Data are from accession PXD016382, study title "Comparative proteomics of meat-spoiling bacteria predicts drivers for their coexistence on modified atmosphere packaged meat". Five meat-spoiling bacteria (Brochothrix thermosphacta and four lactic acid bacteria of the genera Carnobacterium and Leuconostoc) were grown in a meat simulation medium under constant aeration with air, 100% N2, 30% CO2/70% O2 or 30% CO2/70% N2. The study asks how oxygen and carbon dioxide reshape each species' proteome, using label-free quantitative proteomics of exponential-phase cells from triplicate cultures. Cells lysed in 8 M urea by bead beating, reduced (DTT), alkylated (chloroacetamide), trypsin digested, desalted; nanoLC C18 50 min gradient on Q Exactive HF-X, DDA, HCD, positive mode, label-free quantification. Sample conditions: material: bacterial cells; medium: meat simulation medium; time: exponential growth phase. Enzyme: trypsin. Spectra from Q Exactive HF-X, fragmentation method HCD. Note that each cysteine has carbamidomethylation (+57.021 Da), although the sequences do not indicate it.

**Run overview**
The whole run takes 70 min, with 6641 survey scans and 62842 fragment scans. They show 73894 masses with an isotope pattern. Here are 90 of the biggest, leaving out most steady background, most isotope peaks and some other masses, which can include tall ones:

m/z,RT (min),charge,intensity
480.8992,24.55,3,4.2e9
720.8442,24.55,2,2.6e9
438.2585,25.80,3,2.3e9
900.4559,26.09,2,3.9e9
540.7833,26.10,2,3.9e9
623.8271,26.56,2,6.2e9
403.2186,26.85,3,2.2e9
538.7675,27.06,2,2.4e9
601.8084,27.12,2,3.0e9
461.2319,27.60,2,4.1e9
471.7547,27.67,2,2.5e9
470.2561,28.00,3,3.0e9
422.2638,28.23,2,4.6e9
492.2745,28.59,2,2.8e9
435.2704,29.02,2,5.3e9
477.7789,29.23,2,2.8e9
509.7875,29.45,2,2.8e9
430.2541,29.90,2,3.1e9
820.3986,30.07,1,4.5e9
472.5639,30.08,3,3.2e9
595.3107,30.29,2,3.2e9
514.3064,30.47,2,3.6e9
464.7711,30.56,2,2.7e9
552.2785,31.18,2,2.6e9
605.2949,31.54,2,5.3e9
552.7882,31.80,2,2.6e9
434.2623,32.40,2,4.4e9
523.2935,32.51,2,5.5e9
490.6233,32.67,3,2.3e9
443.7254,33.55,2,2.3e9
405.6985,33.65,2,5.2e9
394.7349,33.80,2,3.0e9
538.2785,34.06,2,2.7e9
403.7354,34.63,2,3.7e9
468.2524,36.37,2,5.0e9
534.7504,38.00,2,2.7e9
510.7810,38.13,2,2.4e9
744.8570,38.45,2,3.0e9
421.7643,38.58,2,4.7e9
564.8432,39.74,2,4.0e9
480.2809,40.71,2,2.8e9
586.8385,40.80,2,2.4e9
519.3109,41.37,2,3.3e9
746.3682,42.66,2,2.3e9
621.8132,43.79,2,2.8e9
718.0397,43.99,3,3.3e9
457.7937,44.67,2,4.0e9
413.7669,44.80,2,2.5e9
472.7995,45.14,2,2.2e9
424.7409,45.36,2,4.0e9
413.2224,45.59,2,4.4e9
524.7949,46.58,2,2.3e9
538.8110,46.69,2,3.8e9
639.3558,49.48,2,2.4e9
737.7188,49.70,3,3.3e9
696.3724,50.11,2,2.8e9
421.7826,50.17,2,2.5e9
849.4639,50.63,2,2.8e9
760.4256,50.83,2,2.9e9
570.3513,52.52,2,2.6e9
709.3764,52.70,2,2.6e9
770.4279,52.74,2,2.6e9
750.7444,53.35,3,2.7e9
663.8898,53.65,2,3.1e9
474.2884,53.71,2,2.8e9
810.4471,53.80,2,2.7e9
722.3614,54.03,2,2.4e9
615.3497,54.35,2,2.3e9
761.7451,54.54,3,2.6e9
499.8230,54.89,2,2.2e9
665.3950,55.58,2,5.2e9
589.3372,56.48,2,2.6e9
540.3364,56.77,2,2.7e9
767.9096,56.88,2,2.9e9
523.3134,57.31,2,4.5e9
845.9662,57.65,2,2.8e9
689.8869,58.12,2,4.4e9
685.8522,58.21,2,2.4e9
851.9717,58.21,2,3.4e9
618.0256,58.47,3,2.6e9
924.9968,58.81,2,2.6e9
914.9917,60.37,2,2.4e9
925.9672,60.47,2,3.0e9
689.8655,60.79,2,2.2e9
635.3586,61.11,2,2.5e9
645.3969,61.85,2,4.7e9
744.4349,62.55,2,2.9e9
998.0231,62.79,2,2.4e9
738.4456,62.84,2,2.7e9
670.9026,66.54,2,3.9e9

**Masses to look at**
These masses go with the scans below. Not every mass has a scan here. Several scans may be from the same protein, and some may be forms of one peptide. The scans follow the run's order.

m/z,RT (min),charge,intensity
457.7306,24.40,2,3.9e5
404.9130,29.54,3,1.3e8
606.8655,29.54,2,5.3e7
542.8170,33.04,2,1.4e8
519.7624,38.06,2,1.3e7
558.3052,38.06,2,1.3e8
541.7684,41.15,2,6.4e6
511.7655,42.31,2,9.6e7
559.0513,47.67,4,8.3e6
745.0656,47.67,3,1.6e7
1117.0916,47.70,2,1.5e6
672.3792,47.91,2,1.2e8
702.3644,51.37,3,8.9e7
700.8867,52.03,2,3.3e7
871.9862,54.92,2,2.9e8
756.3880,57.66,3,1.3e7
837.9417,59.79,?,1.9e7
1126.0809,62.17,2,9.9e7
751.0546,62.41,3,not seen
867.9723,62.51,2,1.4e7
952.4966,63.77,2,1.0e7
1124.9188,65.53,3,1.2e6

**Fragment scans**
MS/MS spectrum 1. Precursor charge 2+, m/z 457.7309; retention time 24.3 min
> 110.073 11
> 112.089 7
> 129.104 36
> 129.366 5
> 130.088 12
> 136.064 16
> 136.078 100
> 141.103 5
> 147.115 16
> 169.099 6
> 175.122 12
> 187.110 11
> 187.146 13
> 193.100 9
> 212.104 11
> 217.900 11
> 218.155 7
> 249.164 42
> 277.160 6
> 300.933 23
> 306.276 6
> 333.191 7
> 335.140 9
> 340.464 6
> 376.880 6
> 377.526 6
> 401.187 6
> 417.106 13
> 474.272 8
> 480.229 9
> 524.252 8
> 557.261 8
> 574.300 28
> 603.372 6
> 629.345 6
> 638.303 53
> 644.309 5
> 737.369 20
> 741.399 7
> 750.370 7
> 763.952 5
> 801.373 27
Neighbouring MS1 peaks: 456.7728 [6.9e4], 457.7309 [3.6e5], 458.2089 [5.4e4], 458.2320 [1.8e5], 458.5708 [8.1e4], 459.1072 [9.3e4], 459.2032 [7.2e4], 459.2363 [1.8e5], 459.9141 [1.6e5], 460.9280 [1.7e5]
Proposed peptide: no peptide assigned

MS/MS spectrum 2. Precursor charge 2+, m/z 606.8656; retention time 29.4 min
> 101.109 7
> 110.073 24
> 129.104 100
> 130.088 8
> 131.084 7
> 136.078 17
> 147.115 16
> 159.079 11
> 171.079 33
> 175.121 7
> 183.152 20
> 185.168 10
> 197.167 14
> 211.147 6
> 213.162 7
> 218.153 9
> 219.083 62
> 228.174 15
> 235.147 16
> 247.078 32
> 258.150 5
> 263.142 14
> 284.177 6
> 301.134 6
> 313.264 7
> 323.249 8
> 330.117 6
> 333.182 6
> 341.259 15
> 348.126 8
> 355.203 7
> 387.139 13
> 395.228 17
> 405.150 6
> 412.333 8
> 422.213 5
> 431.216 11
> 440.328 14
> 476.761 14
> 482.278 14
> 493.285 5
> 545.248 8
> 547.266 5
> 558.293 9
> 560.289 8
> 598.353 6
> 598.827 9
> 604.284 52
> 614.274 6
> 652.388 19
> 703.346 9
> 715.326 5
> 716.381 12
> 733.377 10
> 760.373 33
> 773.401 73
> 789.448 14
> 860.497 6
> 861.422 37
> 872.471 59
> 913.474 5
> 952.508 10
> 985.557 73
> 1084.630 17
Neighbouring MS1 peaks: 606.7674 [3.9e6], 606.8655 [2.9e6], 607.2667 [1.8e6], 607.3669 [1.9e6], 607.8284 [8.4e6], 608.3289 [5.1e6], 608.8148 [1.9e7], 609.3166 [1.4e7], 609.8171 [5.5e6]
Proposed peptide: KVIVGGVNSPSR 0.99
Source protein: Glutamate-1-semialdehyde 2,1-aminomutase (hemL, A0AAW9JTK6)
Annotated peaks: a1 = 101.109, y1 = 175.121, b2-NH3 = 211.147, b2 = 228.174, a3 = 313.264, b3-H2O = 323.249, b3 = 341.259, a4 = 412.333, b4 = 440.328, y10^2 = 493.285, y5 = 560.289, prec-NH3^2 = 598.353, y7 = 716.381, y8 = 773.401, y9 = 872.471, y10 = 985.557, y11 = 1084.630
Probably co-isolated: VYYHGLPTHK (2+), giving y1 = 147.115, b2 = 263.142, y2 = 284.177, y4 = 482.278, y6 = 652.388, b6 = 733.377, y7 = 789.448, y8 = 952.508

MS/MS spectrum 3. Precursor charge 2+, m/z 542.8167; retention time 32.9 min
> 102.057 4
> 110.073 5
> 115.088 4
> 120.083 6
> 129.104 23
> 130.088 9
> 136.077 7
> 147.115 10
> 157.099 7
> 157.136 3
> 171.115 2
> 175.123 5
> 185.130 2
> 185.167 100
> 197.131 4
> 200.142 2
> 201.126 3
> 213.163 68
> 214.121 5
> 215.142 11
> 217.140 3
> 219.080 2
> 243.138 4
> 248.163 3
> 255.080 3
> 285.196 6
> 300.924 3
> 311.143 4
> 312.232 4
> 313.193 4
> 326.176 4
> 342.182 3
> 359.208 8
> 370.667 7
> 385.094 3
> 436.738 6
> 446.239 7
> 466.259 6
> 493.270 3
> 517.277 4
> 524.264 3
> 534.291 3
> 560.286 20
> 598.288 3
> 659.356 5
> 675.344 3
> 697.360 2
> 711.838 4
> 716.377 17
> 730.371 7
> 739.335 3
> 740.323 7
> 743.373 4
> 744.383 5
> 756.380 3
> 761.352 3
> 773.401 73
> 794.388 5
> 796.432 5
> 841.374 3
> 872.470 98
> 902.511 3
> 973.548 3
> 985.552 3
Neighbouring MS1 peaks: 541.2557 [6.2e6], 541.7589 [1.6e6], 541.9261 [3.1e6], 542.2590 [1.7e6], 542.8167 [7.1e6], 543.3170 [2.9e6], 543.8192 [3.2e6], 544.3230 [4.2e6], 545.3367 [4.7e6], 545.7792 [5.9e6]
Against scan 2, this peptide measures about 128.10 Da lighter. The peaks in common include scan 2's y1, y5, y7, y8, y9 and y10. Shifted by that mass: that scan's b3 to 213.163 (b2 here), b4 to 312.232 (b3 here).
Proposed peptide: VIVGGVNSPSR 0.99
Source protein: Glutamate-1-semialdehyde 2,1-aminomutase (hemL, A0AAW9JTK6)
Annotated peaks: VG-CO internal = 129.104, VG internal = 157.099, y1 = 175.123, a2 = 185.167, b2 = 213.163, VN internal = 214.121, b3 = 312.232, VGGV internal = 313.193, y3-NH3 = 342.182, y3 = 359.208, y9^2 = 436.738, y4 = 446.239, y5 = 560.286, y6 = 659.356, y7 = 716.377, y8-NH3 = 756.380, y8 = 773.401, y9 = 872.470, y10 = 985.552

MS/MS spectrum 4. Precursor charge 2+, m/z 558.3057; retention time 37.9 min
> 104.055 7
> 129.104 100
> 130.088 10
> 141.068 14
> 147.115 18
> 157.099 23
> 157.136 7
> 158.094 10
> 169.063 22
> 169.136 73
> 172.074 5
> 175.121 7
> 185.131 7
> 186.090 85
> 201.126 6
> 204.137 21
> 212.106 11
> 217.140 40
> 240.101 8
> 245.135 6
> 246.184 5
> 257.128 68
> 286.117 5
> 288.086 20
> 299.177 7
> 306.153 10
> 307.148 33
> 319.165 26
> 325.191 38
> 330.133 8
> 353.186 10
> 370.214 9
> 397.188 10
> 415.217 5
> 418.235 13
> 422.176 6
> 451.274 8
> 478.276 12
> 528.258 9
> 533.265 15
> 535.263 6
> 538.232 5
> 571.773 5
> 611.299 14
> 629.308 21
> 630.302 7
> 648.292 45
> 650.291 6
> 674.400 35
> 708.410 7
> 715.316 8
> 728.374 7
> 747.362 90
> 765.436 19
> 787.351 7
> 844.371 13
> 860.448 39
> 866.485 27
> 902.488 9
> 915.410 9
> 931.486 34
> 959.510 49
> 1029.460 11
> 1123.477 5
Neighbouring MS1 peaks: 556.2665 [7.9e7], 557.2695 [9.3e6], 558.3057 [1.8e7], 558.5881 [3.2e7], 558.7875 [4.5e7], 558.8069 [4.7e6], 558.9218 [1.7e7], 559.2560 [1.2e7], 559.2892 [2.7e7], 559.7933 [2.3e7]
Proposed peptide: GVGGGNPVTMVK 0.99
Source protein: Glutamate-1-semialdehyde 2,1-aminomutase (hemL, A0AAW9JTK6)
Annotated peaks: imm M = 104.055, a2 = 129.104, y1-NH3 = 130.088, y1 = 147.115, b2 = 157.099, GGG internal = 172.074, y2 = 246.184, GGGN internal = 286.117, y4 = 478.276, y6 = 674.400, y9 = 902.488, y10 = 959.510

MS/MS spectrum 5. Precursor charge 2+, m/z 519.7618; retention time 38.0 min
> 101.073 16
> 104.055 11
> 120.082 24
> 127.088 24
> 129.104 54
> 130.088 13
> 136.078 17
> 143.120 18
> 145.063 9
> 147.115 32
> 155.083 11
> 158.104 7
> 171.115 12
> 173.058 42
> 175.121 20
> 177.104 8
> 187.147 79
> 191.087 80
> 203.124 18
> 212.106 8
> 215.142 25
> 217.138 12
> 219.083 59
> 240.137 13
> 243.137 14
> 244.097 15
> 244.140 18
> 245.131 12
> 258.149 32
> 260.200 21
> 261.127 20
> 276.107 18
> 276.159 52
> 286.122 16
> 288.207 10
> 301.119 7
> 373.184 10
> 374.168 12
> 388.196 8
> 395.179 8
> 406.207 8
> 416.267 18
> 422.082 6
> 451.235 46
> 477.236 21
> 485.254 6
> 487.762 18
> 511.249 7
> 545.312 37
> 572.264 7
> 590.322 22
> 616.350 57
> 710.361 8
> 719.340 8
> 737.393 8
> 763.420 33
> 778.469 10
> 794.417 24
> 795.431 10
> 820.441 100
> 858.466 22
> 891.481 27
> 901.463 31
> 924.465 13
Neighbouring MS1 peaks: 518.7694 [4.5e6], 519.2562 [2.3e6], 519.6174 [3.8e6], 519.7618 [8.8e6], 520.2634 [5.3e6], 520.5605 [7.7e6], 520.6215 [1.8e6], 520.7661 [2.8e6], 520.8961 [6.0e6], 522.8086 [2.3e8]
Proposed peptide: M(+15.99)AGFAEQLR 0.99
Source protein: Glutamate-1-semialdehyde 2,1-aminomutase (hemL, A0AAW9JTK6)
Annotated peaks: imm Q = 101.073, imm M = 104.055, imm F = 120.082, b2-CH4SO = 155.083, y1 = 175.121, a2 = 191.087, b3-CH4SO = 212.106, b2 = 219.083, b3 = 276.107, y2 = 288.207, y3 = 416.267, prec-CH4SO^2 = 487.762, prec-NH3^2 = 511.249, y4 = 545.312, y5 = 616.350, y6 = 763.420, y7 = 820.441, y8 = 891.481

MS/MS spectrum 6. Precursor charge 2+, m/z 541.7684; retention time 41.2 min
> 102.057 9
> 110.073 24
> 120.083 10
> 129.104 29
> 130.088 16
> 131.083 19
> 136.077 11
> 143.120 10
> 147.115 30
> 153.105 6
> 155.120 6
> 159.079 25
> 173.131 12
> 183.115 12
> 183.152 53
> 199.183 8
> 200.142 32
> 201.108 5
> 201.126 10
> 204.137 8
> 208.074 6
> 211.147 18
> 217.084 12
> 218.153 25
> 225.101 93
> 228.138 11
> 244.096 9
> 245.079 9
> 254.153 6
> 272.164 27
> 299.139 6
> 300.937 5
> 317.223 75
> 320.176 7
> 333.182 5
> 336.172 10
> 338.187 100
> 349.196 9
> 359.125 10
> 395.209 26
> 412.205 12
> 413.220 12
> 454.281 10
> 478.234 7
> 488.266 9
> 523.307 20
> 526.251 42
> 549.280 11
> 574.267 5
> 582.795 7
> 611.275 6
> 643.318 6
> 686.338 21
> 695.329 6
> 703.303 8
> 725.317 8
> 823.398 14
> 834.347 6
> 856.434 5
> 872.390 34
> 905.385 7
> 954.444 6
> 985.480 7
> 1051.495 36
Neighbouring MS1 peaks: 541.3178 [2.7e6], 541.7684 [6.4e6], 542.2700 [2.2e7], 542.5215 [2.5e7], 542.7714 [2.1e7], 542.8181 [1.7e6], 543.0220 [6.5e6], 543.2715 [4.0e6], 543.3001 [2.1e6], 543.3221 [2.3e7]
Proposed peptide: PIFNYDDAK 0.99
Source protein: Glutamate-1-semialdehyde 2,1-aminomutase (hemL, A0AAW9JTK6)
Annotated peaks: imm F = 120.083, y1-H2O = 129.104, y1-NH3 = 130.088, imm Y = 136.077, y1 = 147.115, a2 = 183.152, y2-H2O = 200.142, y2-NH3 = 201.126, b2 = 211.147, y2 = 218.153, y3 = 333.182, y5 = 611.275, y6 = 725.317, y7 = 872.390, y8 = 985.480

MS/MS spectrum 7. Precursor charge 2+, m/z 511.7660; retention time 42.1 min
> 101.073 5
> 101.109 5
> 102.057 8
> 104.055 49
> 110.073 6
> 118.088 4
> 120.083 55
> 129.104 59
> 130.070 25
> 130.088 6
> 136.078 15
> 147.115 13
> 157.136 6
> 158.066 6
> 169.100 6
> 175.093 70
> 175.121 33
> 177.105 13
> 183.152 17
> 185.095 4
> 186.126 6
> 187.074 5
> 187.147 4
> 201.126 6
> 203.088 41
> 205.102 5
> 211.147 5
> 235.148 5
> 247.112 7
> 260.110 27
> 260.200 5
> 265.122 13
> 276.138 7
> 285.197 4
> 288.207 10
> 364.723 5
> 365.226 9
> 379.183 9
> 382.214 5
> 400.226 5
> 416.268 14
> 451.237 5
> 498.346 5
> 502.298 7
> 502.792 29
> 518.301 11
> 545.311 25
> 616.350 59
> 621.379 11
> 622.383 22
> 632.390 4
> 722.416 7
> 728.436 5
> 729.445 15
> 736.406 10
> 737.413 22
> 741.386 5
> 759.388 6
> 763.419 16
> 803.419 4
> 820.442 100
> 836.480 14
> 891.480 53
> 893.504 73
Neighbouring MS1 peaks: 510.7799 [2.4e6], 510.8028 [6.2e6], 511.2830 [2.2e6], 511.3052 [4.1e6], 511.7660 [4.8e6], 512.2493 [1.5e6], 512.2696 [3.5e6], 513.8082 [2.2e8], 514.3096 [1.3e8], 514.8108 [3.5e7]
Against scan 5, this peptide measures about 15.99 Da lighter. The peaks in common include scan 5's y1, y2, y3, y4, y5, y6, y7 and y8. Moved by the same mass: scan 5's b2 to 203.088, b3 to 260.110.
Proposed peptide: MAGFAEQLR 0.99
Source protein: Glutamate-1-semialdehyde 2,1-aminomutase (hemL, A0AAW9JTK6)
Annotated peaks: imm Q = 101.073, imm E = 102.057, imm M = 104.055, imm F = 120.083, a2 = 175.093, y1 = 175.121, GF-CO internal = 177.105, b2 = 203.088, GF internal = 205.102, b3 = 260.110, AGF internal = 276.138, y2 = 288.207, y6^2 = 382.214, y3 = 416.268, y4 = 545.311, y5 = 616.350, y6 = 763.419, y7-NH3 = 803.419, y7 = 820.442, y8 = 891.480

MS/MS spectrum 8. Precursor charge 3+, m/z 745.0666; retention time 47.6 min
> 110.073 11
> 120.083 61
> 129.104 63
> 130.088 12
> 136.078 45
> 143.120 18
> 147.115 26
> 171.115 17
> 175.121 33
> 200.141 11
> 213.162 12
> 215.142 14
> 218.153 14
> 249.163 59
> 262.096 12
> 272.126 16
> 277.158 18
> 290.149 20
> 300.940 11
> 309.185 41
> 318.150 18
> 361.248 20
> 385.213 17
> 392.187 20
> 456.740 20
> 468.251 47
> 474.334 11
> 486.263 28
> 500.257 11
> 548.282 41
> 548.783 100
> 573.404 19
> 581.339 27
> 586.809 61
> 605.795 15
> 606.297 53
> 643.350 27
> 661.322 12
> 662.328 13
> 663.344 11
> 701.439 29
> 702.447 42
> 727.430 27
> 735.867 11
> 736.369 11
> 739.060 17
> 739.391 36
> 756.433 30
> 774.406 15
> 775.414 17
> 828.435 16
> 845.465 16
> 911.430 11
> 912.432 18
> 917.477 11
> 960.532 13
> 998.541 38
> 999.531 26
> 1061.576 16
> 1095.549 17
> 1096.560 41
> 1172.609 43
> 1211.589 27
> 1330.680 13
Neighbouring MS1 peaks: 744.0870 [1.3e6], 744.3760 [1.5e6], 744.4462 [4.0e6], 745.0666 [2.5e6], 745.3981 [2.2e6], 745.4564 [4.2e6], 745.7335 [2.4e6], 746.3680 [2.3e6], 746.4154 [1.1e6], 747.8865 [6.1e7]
Proposed peptide: KAADTGVLFGTPTEHEITFAK 0.90
Source protein: Glutamate-1-semialdehyde 2,1-aminomutase (hemL, A0AAW9JTK6)
Annotated peaks: imm H = 110.073, imm F = 120.083, y1-H2O = 129.104, y1-NH3 = 130.088, y1 = 147.115, b2 = 200.141, y2 = 218.153, y10^2 = 586.809, b7 = 643.350, prec-H2O^3 = 739.060, prec-NH3^3 = 739.391, b8 = 756.433, y7-NH3 = 828.435, y7 = 845.465, b10 = 960.532, b11 = 1061.576, y10 = 1172.609, y12 = 1330.680

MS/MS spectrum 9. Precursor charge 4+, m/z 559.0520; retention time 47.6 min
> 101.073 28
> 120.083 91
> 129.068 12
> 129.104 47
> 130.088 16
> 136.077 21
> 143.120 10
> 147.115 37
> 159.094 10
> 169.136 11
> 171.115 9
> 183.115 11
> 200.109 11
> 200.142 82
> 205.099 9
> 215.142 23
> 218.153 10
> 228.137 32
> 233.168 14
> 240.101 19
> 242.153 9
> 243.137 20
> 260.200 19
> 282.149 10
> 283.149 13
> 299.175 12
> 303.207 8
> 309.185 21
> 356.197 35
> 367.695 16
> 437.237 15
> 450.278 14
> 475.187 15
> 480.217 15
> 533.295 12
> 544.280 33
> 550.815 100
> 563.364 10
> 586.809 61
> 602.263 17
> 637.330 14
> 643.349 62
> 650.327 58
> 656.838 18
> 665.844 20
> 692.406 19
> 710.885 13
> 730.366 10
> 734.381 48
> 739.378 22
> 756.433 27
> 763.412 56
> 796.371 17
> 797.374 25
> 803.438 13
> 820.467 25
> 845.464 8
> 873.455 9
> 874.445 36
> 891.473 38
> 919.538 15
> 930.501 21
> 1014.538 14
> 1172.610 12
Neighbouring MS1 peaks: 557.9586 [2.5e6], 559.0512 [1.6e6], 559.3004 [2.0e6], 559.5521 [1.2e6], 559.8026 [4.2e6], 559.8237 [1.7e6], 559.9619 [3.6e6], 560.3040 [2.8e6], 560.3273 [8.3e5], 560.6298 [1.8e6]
The same neutral mass as scan 8, at another charge and at about the same time. Recurring here: that scan's b2, b7, b8, y1, y2, y7, y10 and y10^2.
Proposed peptide: KAADTGVLFGTPTEHEITFAK 0.99
Source protein: Glutamate-1-semialdehyde 2,1-aminomutase (hemL, A0AAW9JTK6)
Annotated peaks: imm F = 120.083, y1-H2O = 129.104, y1-NH3 = 130.088, y1 = 147.115, y3^2 = 183.115, b2 = 200.142, y2 = 218.153, b6 = 544.280, y10^2 = 586.809, y11^2 = 637.330, b7 = 643.349, y12-H2O^2 = 656.838, y12^2 = 665.844, y13^2 = 739.378, b8 = 756.433, y7 = 845.464, y10 = 1172.610
Probably co-isolated: QAVQEIFGVK (2+), giving b3 = 299.175, y3 = 303.207, y4 = 450.278, y5 = 563.364, y6 = 692.406, y7 = 820.467, b8 = 873.455, y8 = 919.538

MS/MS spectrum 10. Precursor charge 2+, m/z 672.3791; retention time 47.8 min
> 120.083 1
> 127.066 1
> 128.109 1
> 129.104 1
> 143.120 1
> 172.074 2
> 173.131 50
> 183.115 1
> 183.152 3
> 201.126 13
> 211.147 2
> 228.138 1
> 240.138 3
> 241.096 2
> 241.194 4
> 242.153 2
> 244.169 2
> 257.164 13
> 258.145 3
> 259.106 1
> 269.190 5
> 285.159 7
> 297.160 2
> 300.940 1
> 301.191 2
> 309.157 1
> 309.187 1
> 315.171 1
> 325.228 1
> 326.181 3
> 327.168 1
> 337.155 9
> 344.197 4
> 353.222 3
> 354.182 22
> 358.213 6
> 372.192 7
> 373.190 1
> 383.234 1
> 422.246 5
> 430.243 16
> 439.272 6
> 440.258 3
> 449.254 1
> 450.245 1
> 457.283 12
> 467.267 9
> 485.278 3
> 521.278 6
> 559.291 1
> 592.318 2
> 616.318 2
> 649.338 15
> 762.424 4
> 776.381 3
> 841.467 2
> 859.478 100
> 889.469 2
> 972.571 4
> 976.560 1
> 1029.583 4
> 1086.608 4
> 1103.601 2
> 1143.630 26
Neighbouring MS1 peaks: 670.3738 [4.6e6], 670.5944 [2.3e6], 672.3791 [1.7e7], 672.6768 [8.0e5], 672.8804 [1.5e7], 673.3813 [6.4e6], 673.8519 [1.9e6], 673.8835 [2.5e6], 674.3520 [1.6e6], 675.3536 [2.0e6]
Proposed peptide: SIGGGLPIGAYGGPK 0.99
Source protein: Glutamate-1-semialdehyde 2,1-aminomutase (hemL, A0AAW9JTK6)
Annotated peaks: y1-H2O = 129.104, GGG internal = 172.074, a2 = 173.131, b2-H2O = 183.115, LP-CO internal = 183.152, b2 = 201.126, LP internal = 211.147, IGG internal = 228.138, b3-H2O = 240.138, IGA internal = 242.153, y2 = 244.169, b3 = 258.145, IGGG internal = 285.159, b4-H2O = 297.160, y3 = 301.191, b4 = 315.171, a5 = 344.197, b5-H2O = 354.182, y4 = 358.213, b5 = 372.192, y9^2 = 430.243, a6 = 457.283, b6-H2O = 467.267, b6 = 485.278, y5 = 521.278, PIGAYG internal = 559.291, y6 = 592.318, y7 = 649.338, y8 = 762.424, y9 = 859.478, y10 = 972.571, y11 = 1029.583, y12 = 1086.608, y13 = 1143.630

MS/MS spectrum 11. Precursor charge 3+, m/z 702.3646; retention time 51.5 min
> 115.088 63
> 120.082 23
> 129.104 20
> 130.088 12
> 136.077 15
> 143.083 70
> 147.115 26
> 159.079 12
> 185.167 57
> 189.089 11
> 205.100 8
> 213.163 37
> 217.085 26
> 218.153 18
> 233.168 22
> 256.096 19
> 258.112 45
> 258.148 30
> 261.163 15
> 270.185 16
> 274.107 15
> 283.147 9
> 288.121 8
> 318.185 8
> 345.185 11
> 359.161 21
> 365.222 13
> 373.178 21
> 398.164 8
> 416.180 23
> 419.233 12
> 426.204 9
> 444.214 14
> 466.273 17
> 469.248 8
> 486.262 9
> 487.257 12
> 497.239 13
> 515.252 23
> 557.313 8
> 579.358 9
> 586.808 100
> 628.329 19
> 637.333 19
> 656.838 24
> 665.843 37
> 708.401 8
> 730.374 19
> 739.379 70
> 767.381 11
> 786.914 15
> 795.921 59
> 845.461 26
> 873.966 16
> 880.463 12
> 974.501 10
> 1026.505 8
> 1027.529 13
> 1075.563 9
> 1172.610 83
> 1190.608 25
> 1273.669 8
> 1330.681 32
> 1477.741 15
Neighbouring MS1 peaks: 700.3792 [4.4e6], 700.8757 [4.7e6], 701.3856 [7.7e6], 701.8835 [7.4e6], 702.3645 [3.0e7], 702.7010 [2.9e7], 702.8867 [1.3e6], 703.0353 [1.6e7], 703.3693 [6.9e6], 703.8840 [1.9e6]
Relative to scan 8, this peptide measures about 128.11 Da lighter. Recurring here: that scan's y1, y2, y7, y10, y10^2 and y12. Shifted by that mass: that scan's b7 to 515.252 (b6 here).
Proposed peptide: AADTGVLFGTPTEHEITFAK 0.99
Source protein: Glutamate-1-semialdehyde 2,1-aminomutase (hemL, A0AAW9JTK6)
Annotated peaks: a2 = 115.088, imm F = 120.082, y1-H2O = 129.104, y1-NH3 = 130.088, b2 = 143.083, y1 = 147.115, TG internal = 159.079, VL-CO internal = 185.167, DT-CO internal = 189.089, FG internal = 205.100, VL internal = 213.163, DT internal = 217.085, y2 = 218.153, LF-CO internal = 233.168, DTG-H2O internal = 256.096, b3 = 258.112, TGV internal = 258.148, LF internal = 261.163, GVL internal = 270.185, DTG internal = 274.107, ADT internal = 288.121, LFG internal = 318.185, b4 = 359.161, y3 = 365.222, DTGV internal = 373.178, b5 = 416.180, LFGT internal = 419.233, y4 = 466.273, a6 = 487.257, b6-H2O = 497.239, b6 = 515.252, y5 = 579.358, y10^2 = 586.808, y11^2 = 637.333, y12-H2O^2 = 656.838, y12^2 = 665.843, y6 = 708.401, y13-H2O^2 = 730.374, y13^2 = 739.379, y14-H2O^2 = 786.914, y14^2 = 795.921, y7 = 845.461, y16^2 = 873.966, y8 = 974.501, y9 = 1075.563, y10 = 1172.610, y11 = 1273.669, y12 = 1330.681, y13 = 1477.741

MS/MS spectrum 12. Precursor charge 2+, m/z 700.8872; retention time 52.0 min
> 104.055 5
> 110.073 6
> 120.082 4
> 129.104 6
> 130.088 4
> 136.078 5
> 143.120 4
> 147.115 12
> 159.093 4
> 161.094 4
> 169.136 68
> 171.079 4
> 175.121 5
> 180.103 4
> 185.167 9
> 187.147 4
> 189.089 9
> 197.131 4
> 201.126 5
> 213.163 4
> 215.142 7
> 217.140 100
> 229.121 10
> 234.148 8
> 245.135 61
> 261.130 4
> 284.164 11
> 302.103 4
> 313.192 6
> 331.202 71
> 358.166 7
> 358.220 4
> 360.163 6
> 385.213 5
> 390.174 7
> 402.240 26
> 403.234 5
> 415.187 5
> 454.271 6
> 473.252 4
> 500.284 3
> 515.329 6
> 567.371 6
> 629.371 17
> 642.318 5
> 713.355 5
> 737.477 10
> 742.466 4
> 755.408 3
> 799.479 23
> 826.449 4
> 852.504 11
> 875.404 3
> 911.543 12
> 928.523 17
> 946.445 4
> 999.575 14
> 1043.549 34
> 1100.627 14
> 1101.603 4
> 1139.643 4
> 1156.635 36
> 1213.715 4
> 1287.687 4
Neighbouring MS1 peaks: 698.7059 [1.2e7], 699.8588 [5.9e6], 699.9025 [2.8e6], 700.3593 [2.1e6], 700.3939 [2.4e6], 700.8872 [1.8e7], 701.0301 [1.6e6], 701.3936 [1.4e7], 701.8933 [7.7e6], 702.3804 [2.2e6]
Proposed peptide: LMLDEGINLAPSK 0.99
Source protein: Glutamate-1-semialdehyde 2,1-aminomutase (hemL, A0AAW9JTK6)
Annotated peaks: imm M = 104.055, y1-H2O = 129.104, y1-NH3 = 130.088, y1 = 147.115, LD-CO internal = 201.126, a2 = 217.140, LD internal = 229.121, y2 = 234.148, b2 = 245.135, DEG internal = 302.103, y3-H2O = 313.192, y3 = 331.202, LDE internal = 358.166, b3 = 358.220, MLD internal = 360.163, y4-NH3 = 385.213, y4 = 402.240, LDEG internal = 415.187, b4 = 473.252, y5 = 515.329, y6 = 629.371, y8 = 799.479, y9 = 928.523, y10 = 1043.549, y11 = 1156.635, y12 = 1287.687

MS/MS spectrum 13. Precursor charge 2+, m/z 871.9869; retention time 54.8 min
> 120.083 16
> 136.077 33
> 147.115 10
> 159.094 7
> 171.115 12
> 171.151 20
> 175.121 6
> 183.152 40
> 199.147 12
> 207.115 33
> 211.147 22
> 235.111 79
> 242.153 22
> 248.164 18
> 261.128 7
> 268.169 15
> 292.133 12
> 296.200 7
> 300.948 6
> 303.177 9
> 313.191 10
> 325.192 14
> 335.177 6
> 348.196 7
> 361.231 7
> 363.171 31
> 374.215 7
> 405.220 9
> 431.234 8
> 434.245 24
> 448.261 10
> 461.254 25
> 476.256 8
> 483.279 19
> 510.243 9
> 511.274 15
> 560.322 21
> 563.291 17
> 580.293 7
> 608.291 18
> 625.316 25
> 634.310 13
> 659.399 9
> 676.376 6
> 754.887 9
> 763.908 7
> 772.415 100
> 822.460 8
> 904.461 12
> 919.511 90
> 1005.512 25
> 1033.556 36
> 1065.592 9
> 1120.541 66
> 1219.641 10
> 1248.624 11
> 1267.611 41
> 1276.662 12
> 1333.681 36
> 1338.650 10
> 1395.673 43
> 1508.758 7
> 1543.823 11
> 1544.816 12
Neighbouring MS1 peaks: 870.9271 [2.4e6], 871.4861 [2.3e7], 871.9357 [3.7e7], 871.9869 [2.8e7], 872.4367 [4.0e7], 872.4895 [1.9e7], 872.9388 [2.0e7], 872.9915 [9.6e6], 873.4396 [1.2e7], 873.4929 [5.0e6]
Proposed peptide: unknown

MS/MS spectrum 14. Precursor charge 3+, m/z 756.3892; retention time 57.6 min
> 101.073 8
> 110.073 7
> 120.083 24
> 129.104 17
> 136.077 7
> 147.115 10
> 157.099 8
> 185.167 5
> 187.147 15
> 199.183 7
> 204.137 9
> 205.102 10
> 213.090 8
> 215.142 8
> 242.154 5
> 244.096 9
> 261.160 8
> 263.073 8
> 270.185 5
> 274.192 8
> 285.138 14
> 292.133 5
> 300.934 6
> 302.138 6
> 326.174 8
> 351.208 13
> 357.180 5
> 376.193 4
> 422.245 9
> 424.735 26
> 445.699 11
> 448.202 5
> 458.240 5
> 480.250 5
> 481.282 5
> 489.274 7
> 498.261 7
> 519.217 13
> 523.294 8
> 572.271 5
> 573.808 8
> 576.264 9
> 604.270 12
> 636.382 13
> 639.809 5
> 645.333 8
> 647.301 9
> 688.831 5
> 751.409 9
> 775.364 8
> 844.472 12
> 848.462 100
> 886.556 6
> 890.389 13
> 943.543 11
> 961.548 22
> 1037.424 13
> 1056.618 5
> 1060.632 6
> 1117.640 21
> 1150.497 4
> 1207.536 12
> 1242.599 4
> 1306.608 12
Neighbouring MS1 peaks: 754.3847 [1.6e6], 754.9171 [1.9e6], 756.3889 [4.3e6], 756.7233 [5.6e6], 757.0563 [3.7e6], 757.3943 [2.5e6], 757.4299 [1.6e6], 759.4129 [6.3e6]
Proposed peptide: FHYGAAQDM(+15.99)LGVIPDLTAFGK 0.99
Source protein: Glutamate-1-semialdehyde 2,1-aminomutase (hemL, A0AAW9JTK6)
Annotated peaks: imm Q = 101.073, imm H = 110.073, imm F = 120.083, y1-H2O = 129.104, imm Y = 136.077, y1 = 147.115, GV internal = 157.099, LT-CO internal = 187.147, y2 = 204.137, FG internal = 205.102, PD internal = 213.090, LT internal = 215.142, QD internal = 244.096, DM(+15.99) internal = 263.073, LGV internal = 270.185, b2 = 285.138, YGA internal = 292.133, IPD internal = 326.174, y3 = 351.208, y4 = 422.245, y8^2 = 424.735, b8^2 = 445.699, b3 = 448.202, y9^2 = 481.282, PDLTA internal = 498.261, b9^2 = 519.217, y5 = 523.294, b5 = 576.264, b11^2 = 604.270, y6 = 636.382, PDLTAF internal = 645.333, b6 = 647.301, y7 = 751.409, b7 = 775.364, y8 = 848.462, b8 = 890.389, y9-H2O = 943.543, y9 = 961.548, b9 = 1037.424, y11 = 1117.640, b11 = 1207.536, b12-CH4SO = 1242.599, b12 = 1306.608

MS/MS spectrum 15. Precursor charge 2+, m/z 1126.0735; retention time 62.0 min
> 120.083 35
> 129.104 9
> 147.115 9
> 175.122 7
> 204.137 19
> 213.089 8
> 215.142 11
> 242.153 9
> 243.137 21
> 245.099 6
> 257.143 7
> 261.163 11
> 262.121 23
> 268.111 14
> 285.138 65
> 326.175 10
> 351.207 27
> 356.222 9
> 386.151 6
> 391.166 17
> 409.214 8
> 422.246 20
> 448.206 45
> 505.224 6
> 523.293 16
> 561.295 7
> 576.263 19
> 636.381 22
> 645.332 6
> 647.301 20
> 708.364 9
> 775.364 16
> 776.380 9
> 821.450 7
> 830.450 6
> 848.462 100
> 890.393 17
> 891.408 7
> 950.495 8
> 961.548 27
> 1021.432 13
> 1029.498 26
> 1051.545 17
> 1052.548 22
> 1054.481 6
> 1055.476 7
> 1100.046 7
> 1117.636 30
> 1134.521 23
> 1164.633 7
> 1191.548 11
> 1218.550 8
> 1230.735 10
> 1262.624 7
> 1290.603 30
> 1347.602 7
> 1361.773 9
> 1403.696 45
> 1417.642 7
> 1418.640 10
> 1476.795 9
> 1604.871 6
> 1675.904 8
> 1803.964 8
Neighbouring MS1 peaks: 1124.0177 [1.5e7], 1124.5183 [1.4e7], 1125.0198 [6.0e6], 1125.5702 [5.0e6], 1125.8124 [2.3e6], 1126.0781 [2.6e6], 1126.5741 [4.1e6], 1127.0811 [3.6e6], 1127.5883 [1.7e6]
Compared with scan 14, the neutral mass is about 16.01 Da lighter. The peaks in common include scan 14's y2, y3, y4, y5, y6, y8, y9 and y11. Moved by the same mass: that scan's b9 to 1021.432, b11 to 1191.548, b12 to 1290.603.
Proposed peptide: FHYGAAQDMLGVIPDLTAFGK 0.90
Source protein: Glutamate-1-semialdehyde 2,1-aminomutase (hemL, A0AAW9JTK6)
Annotated peaks: imm F = 120.083, y1-H2O = 129.104, y1 = 147.115, y2 = 204.137, PD internal = 213.089, LT internal = 215.142, a2 = 257.143, b2 = 285.138, IPD internal = 326.175, y3 = 351.207, y4 = 422.246, b3 = 448.206, b4 = 505.224, y5 = 523.293, b5 = 576.263, y6 = 636.381, PDLTAF internal = 645.332, b6 = 647.301, b7 = 775.364, y8-H2O = 830.450, y8 = 848.462, b8 = 890.393, y9 = 961.548, b9 = 1021.432, y20^2 = 1052.548, y11 = 1117.636, b10 = 1134.521, b11 = 1191.548, y12 = 1230.735, b12 = 1290.603, y13 = 1361.773, b13 = 1403.696, y14 = 1476.795, y15 = 1604.871, y16 = 1675.904, y18 = 1803.964

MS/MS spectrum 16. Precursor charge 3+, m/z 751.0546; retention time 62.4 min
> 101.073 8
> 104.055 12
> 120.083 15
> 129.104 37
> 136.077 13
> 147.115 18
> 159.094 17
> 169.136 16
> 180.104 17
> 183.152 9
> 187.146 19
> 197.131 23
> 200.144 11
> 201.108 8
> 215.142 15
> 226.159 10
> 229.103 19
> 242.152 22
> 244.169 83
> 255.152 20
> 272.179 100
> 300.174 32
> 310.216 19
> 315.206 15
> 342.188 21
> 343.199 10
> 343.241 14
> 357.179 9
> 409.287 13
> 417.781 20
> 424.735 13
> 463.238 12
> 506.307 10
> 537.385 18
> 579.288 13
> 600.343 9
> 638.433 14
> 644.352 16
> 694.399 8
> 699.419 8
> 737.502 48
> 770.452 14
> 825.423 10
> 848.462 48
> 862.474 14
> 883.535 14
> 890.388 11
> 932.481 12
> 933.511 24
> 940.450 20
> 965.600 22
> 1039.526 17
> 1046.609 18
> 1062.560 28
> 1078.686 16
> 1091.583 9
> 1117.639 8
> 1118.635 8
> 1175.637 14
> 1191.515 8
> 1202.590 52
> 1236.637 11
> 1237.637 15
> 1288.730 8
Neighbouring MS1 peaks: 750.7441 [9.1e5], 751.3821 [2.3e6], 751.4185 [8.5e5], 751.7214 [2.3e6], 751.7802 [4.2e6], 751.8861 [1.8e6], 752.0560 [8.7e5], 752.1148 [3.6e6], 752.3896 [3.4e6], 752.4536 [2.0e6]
Same neutral mass as scan 15, at another charge and at about the same time. Shared peaks include scan 15's b8, y1, y8 and y11.
Proposed peptide: FHYGAAQDMLGVIPDLTAFGK 0.90
Source protein: Glutamate-1-semialdehyde 2,1-aminomutase (hemL, A0AAW9JTK6)
Annotated peaks: imm Q = 101.073, imm M = 104.055, imm F = 120.083, y1-H2O = 129.104, imm Y = 136.077, y1 = 147.115, y8^2 = 424.735, y8 = 848.462, b8 = 890.388, y11 = 1117.639, y11+i = 1118.635

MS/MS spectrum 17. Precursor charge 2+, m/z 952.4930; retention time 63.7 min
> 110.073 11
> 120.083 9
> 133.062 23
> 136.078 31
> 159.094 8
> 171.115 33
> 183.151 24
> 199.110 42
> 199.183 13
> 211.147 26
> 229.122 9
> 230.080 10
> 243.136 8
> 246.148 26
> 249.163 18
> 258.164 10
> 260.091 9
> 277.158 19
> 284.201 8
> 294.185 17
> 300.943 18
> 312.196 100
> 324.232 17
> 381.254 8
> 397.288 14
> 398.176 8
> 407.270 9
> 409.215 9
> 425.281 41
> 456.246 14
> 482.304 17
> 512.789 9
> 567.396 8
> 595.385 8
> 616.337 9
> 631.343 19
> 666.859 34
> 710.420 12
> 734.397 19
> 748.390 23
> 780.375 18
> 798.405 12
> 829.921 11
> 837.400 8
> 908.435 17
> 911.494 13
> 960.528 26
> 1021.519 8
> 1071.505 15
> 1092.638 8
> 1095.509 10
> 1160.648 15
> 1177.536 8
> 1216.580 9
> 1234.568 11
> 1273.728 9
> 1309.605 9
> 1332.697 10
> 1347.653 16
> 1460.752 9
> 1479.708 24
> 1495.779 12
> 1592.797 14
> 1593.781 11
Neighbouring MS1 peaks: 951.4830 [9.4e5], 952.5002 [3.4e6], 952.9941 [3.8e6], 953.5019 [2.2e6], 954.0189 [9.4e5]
Proposed peptide: unidentified

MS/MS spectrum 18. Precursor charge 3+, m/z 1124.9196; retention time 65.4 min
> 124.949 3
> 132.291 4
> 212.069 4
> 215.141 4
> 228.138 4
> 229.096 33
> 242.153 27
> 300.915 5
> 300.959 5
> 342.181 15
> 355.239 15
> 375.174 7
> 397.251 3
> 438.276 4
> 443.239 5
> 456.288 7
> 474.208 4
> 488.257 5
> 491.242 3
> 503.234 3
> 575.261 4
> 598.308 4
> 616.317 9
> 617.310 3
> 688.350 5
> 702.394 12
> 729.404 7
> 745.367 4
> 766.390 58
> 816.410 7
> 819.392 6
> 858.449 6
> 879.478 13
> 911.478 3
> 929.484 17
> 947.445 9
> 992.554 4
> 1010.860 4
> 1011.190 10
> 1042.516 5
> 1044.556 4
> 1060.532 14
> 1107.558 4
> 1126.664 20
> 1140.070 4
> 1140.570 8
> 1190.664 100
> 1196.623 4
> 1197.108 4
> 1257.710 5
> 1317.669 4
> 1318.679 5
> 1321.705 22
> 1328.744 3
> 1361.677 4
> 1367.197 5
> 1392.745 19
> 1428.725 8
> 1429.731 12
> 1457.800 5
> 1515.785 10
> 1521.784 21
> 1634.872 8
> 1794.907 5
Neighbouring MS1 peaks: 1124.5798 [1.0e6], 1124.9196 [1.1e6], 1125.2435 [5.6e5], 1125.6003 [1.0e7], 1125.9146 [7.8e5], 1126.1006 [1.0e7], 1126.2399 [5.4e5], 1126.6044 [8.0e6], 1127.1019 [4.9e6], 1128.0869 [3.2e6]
Proposed peptide: NNIPTVVNQIGGSLTVYFSERPIFNYDDAK selected as M+1 0.60
Source protein: Glutamate-1-semialdehyde 2,1-aminomutase (hemL, A0AAW9JTK6), if the peptide is right
Annotated peaks: b2-NH3 = 212.069, b2 = 229.096, b3 = 342.181, y27^3 = 1010.860, y27^3+i = 1011.190, y20^2 = 1140.070, y20^2+i = 1140.570, y23^2 = 1317.669, y24^2 = 1367.197, y27^2 = 1515.785

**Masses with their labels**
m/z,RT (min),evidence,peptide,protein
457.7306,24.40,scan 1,unknown,-
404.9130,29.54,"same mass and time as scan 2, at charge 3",KVIVGGVNSPSR,hemL
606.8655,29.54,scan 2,KVIVGGVNSPSR,hemL
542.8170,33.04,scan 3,VIVGGVNSPSR,hemL
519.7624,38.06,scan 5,M(+15.99)AGFAEQLR,hemL
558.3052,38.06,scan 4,GVGGGNPVTMVK,hemL
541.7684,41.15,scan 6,PIFNYDDAK,hemL
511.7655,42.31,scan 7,MAGFAEQLR,hemL
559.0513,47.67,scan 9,KAADTGVLFGTPTEHEITFAK,hemL
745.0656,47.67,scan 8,KAADTGVLFGTPTEHEITFAK,hemL
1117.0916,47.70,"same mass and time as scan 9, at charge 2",KAADTGVLFGTPTEHEITFAK,hemL
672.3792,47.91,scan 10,SIGGGLPIGAYGGPK,hemL
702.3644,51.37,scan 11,AADTGVLFGTPTEHEITFAK,hemL
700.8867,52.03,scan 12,LMLDEGINLAPSK,hemL
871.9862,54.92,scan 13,unknown,-
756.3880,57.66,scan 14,FHYGAAQDM(+15.99)LGVIPDLTAFGK,hemL
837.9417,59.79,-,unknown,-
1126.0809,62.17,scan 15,FHYGAAQDMLGVIPDLTAFGK,hemL
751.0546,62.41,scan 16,FHYGAAQDMLGVIPDLTAFGK,hemL
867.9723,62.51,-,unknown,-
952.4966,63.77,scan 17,unknown,-
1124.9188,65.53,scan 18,NNIPTVVNQIGGSLTVYFSERPIFNYDDAK selected as M+1 (uncertain),"hemL, if the peptide is right"

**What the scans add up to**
- Scans 2, 3, 4, 5, 6, 7, 8, 9, 10, 11, 12, 14, 15 and 16: 10 peptides of Glutamate-1-semialdehyde 2,1-aminomutase (hemL, A0AAW9JTK6). These scans cover residues 16-27, 31-42, 81-101, 249-284, 328-336, 367-375 and 388-400 of its 430 residues. Scan 18 may belong here too.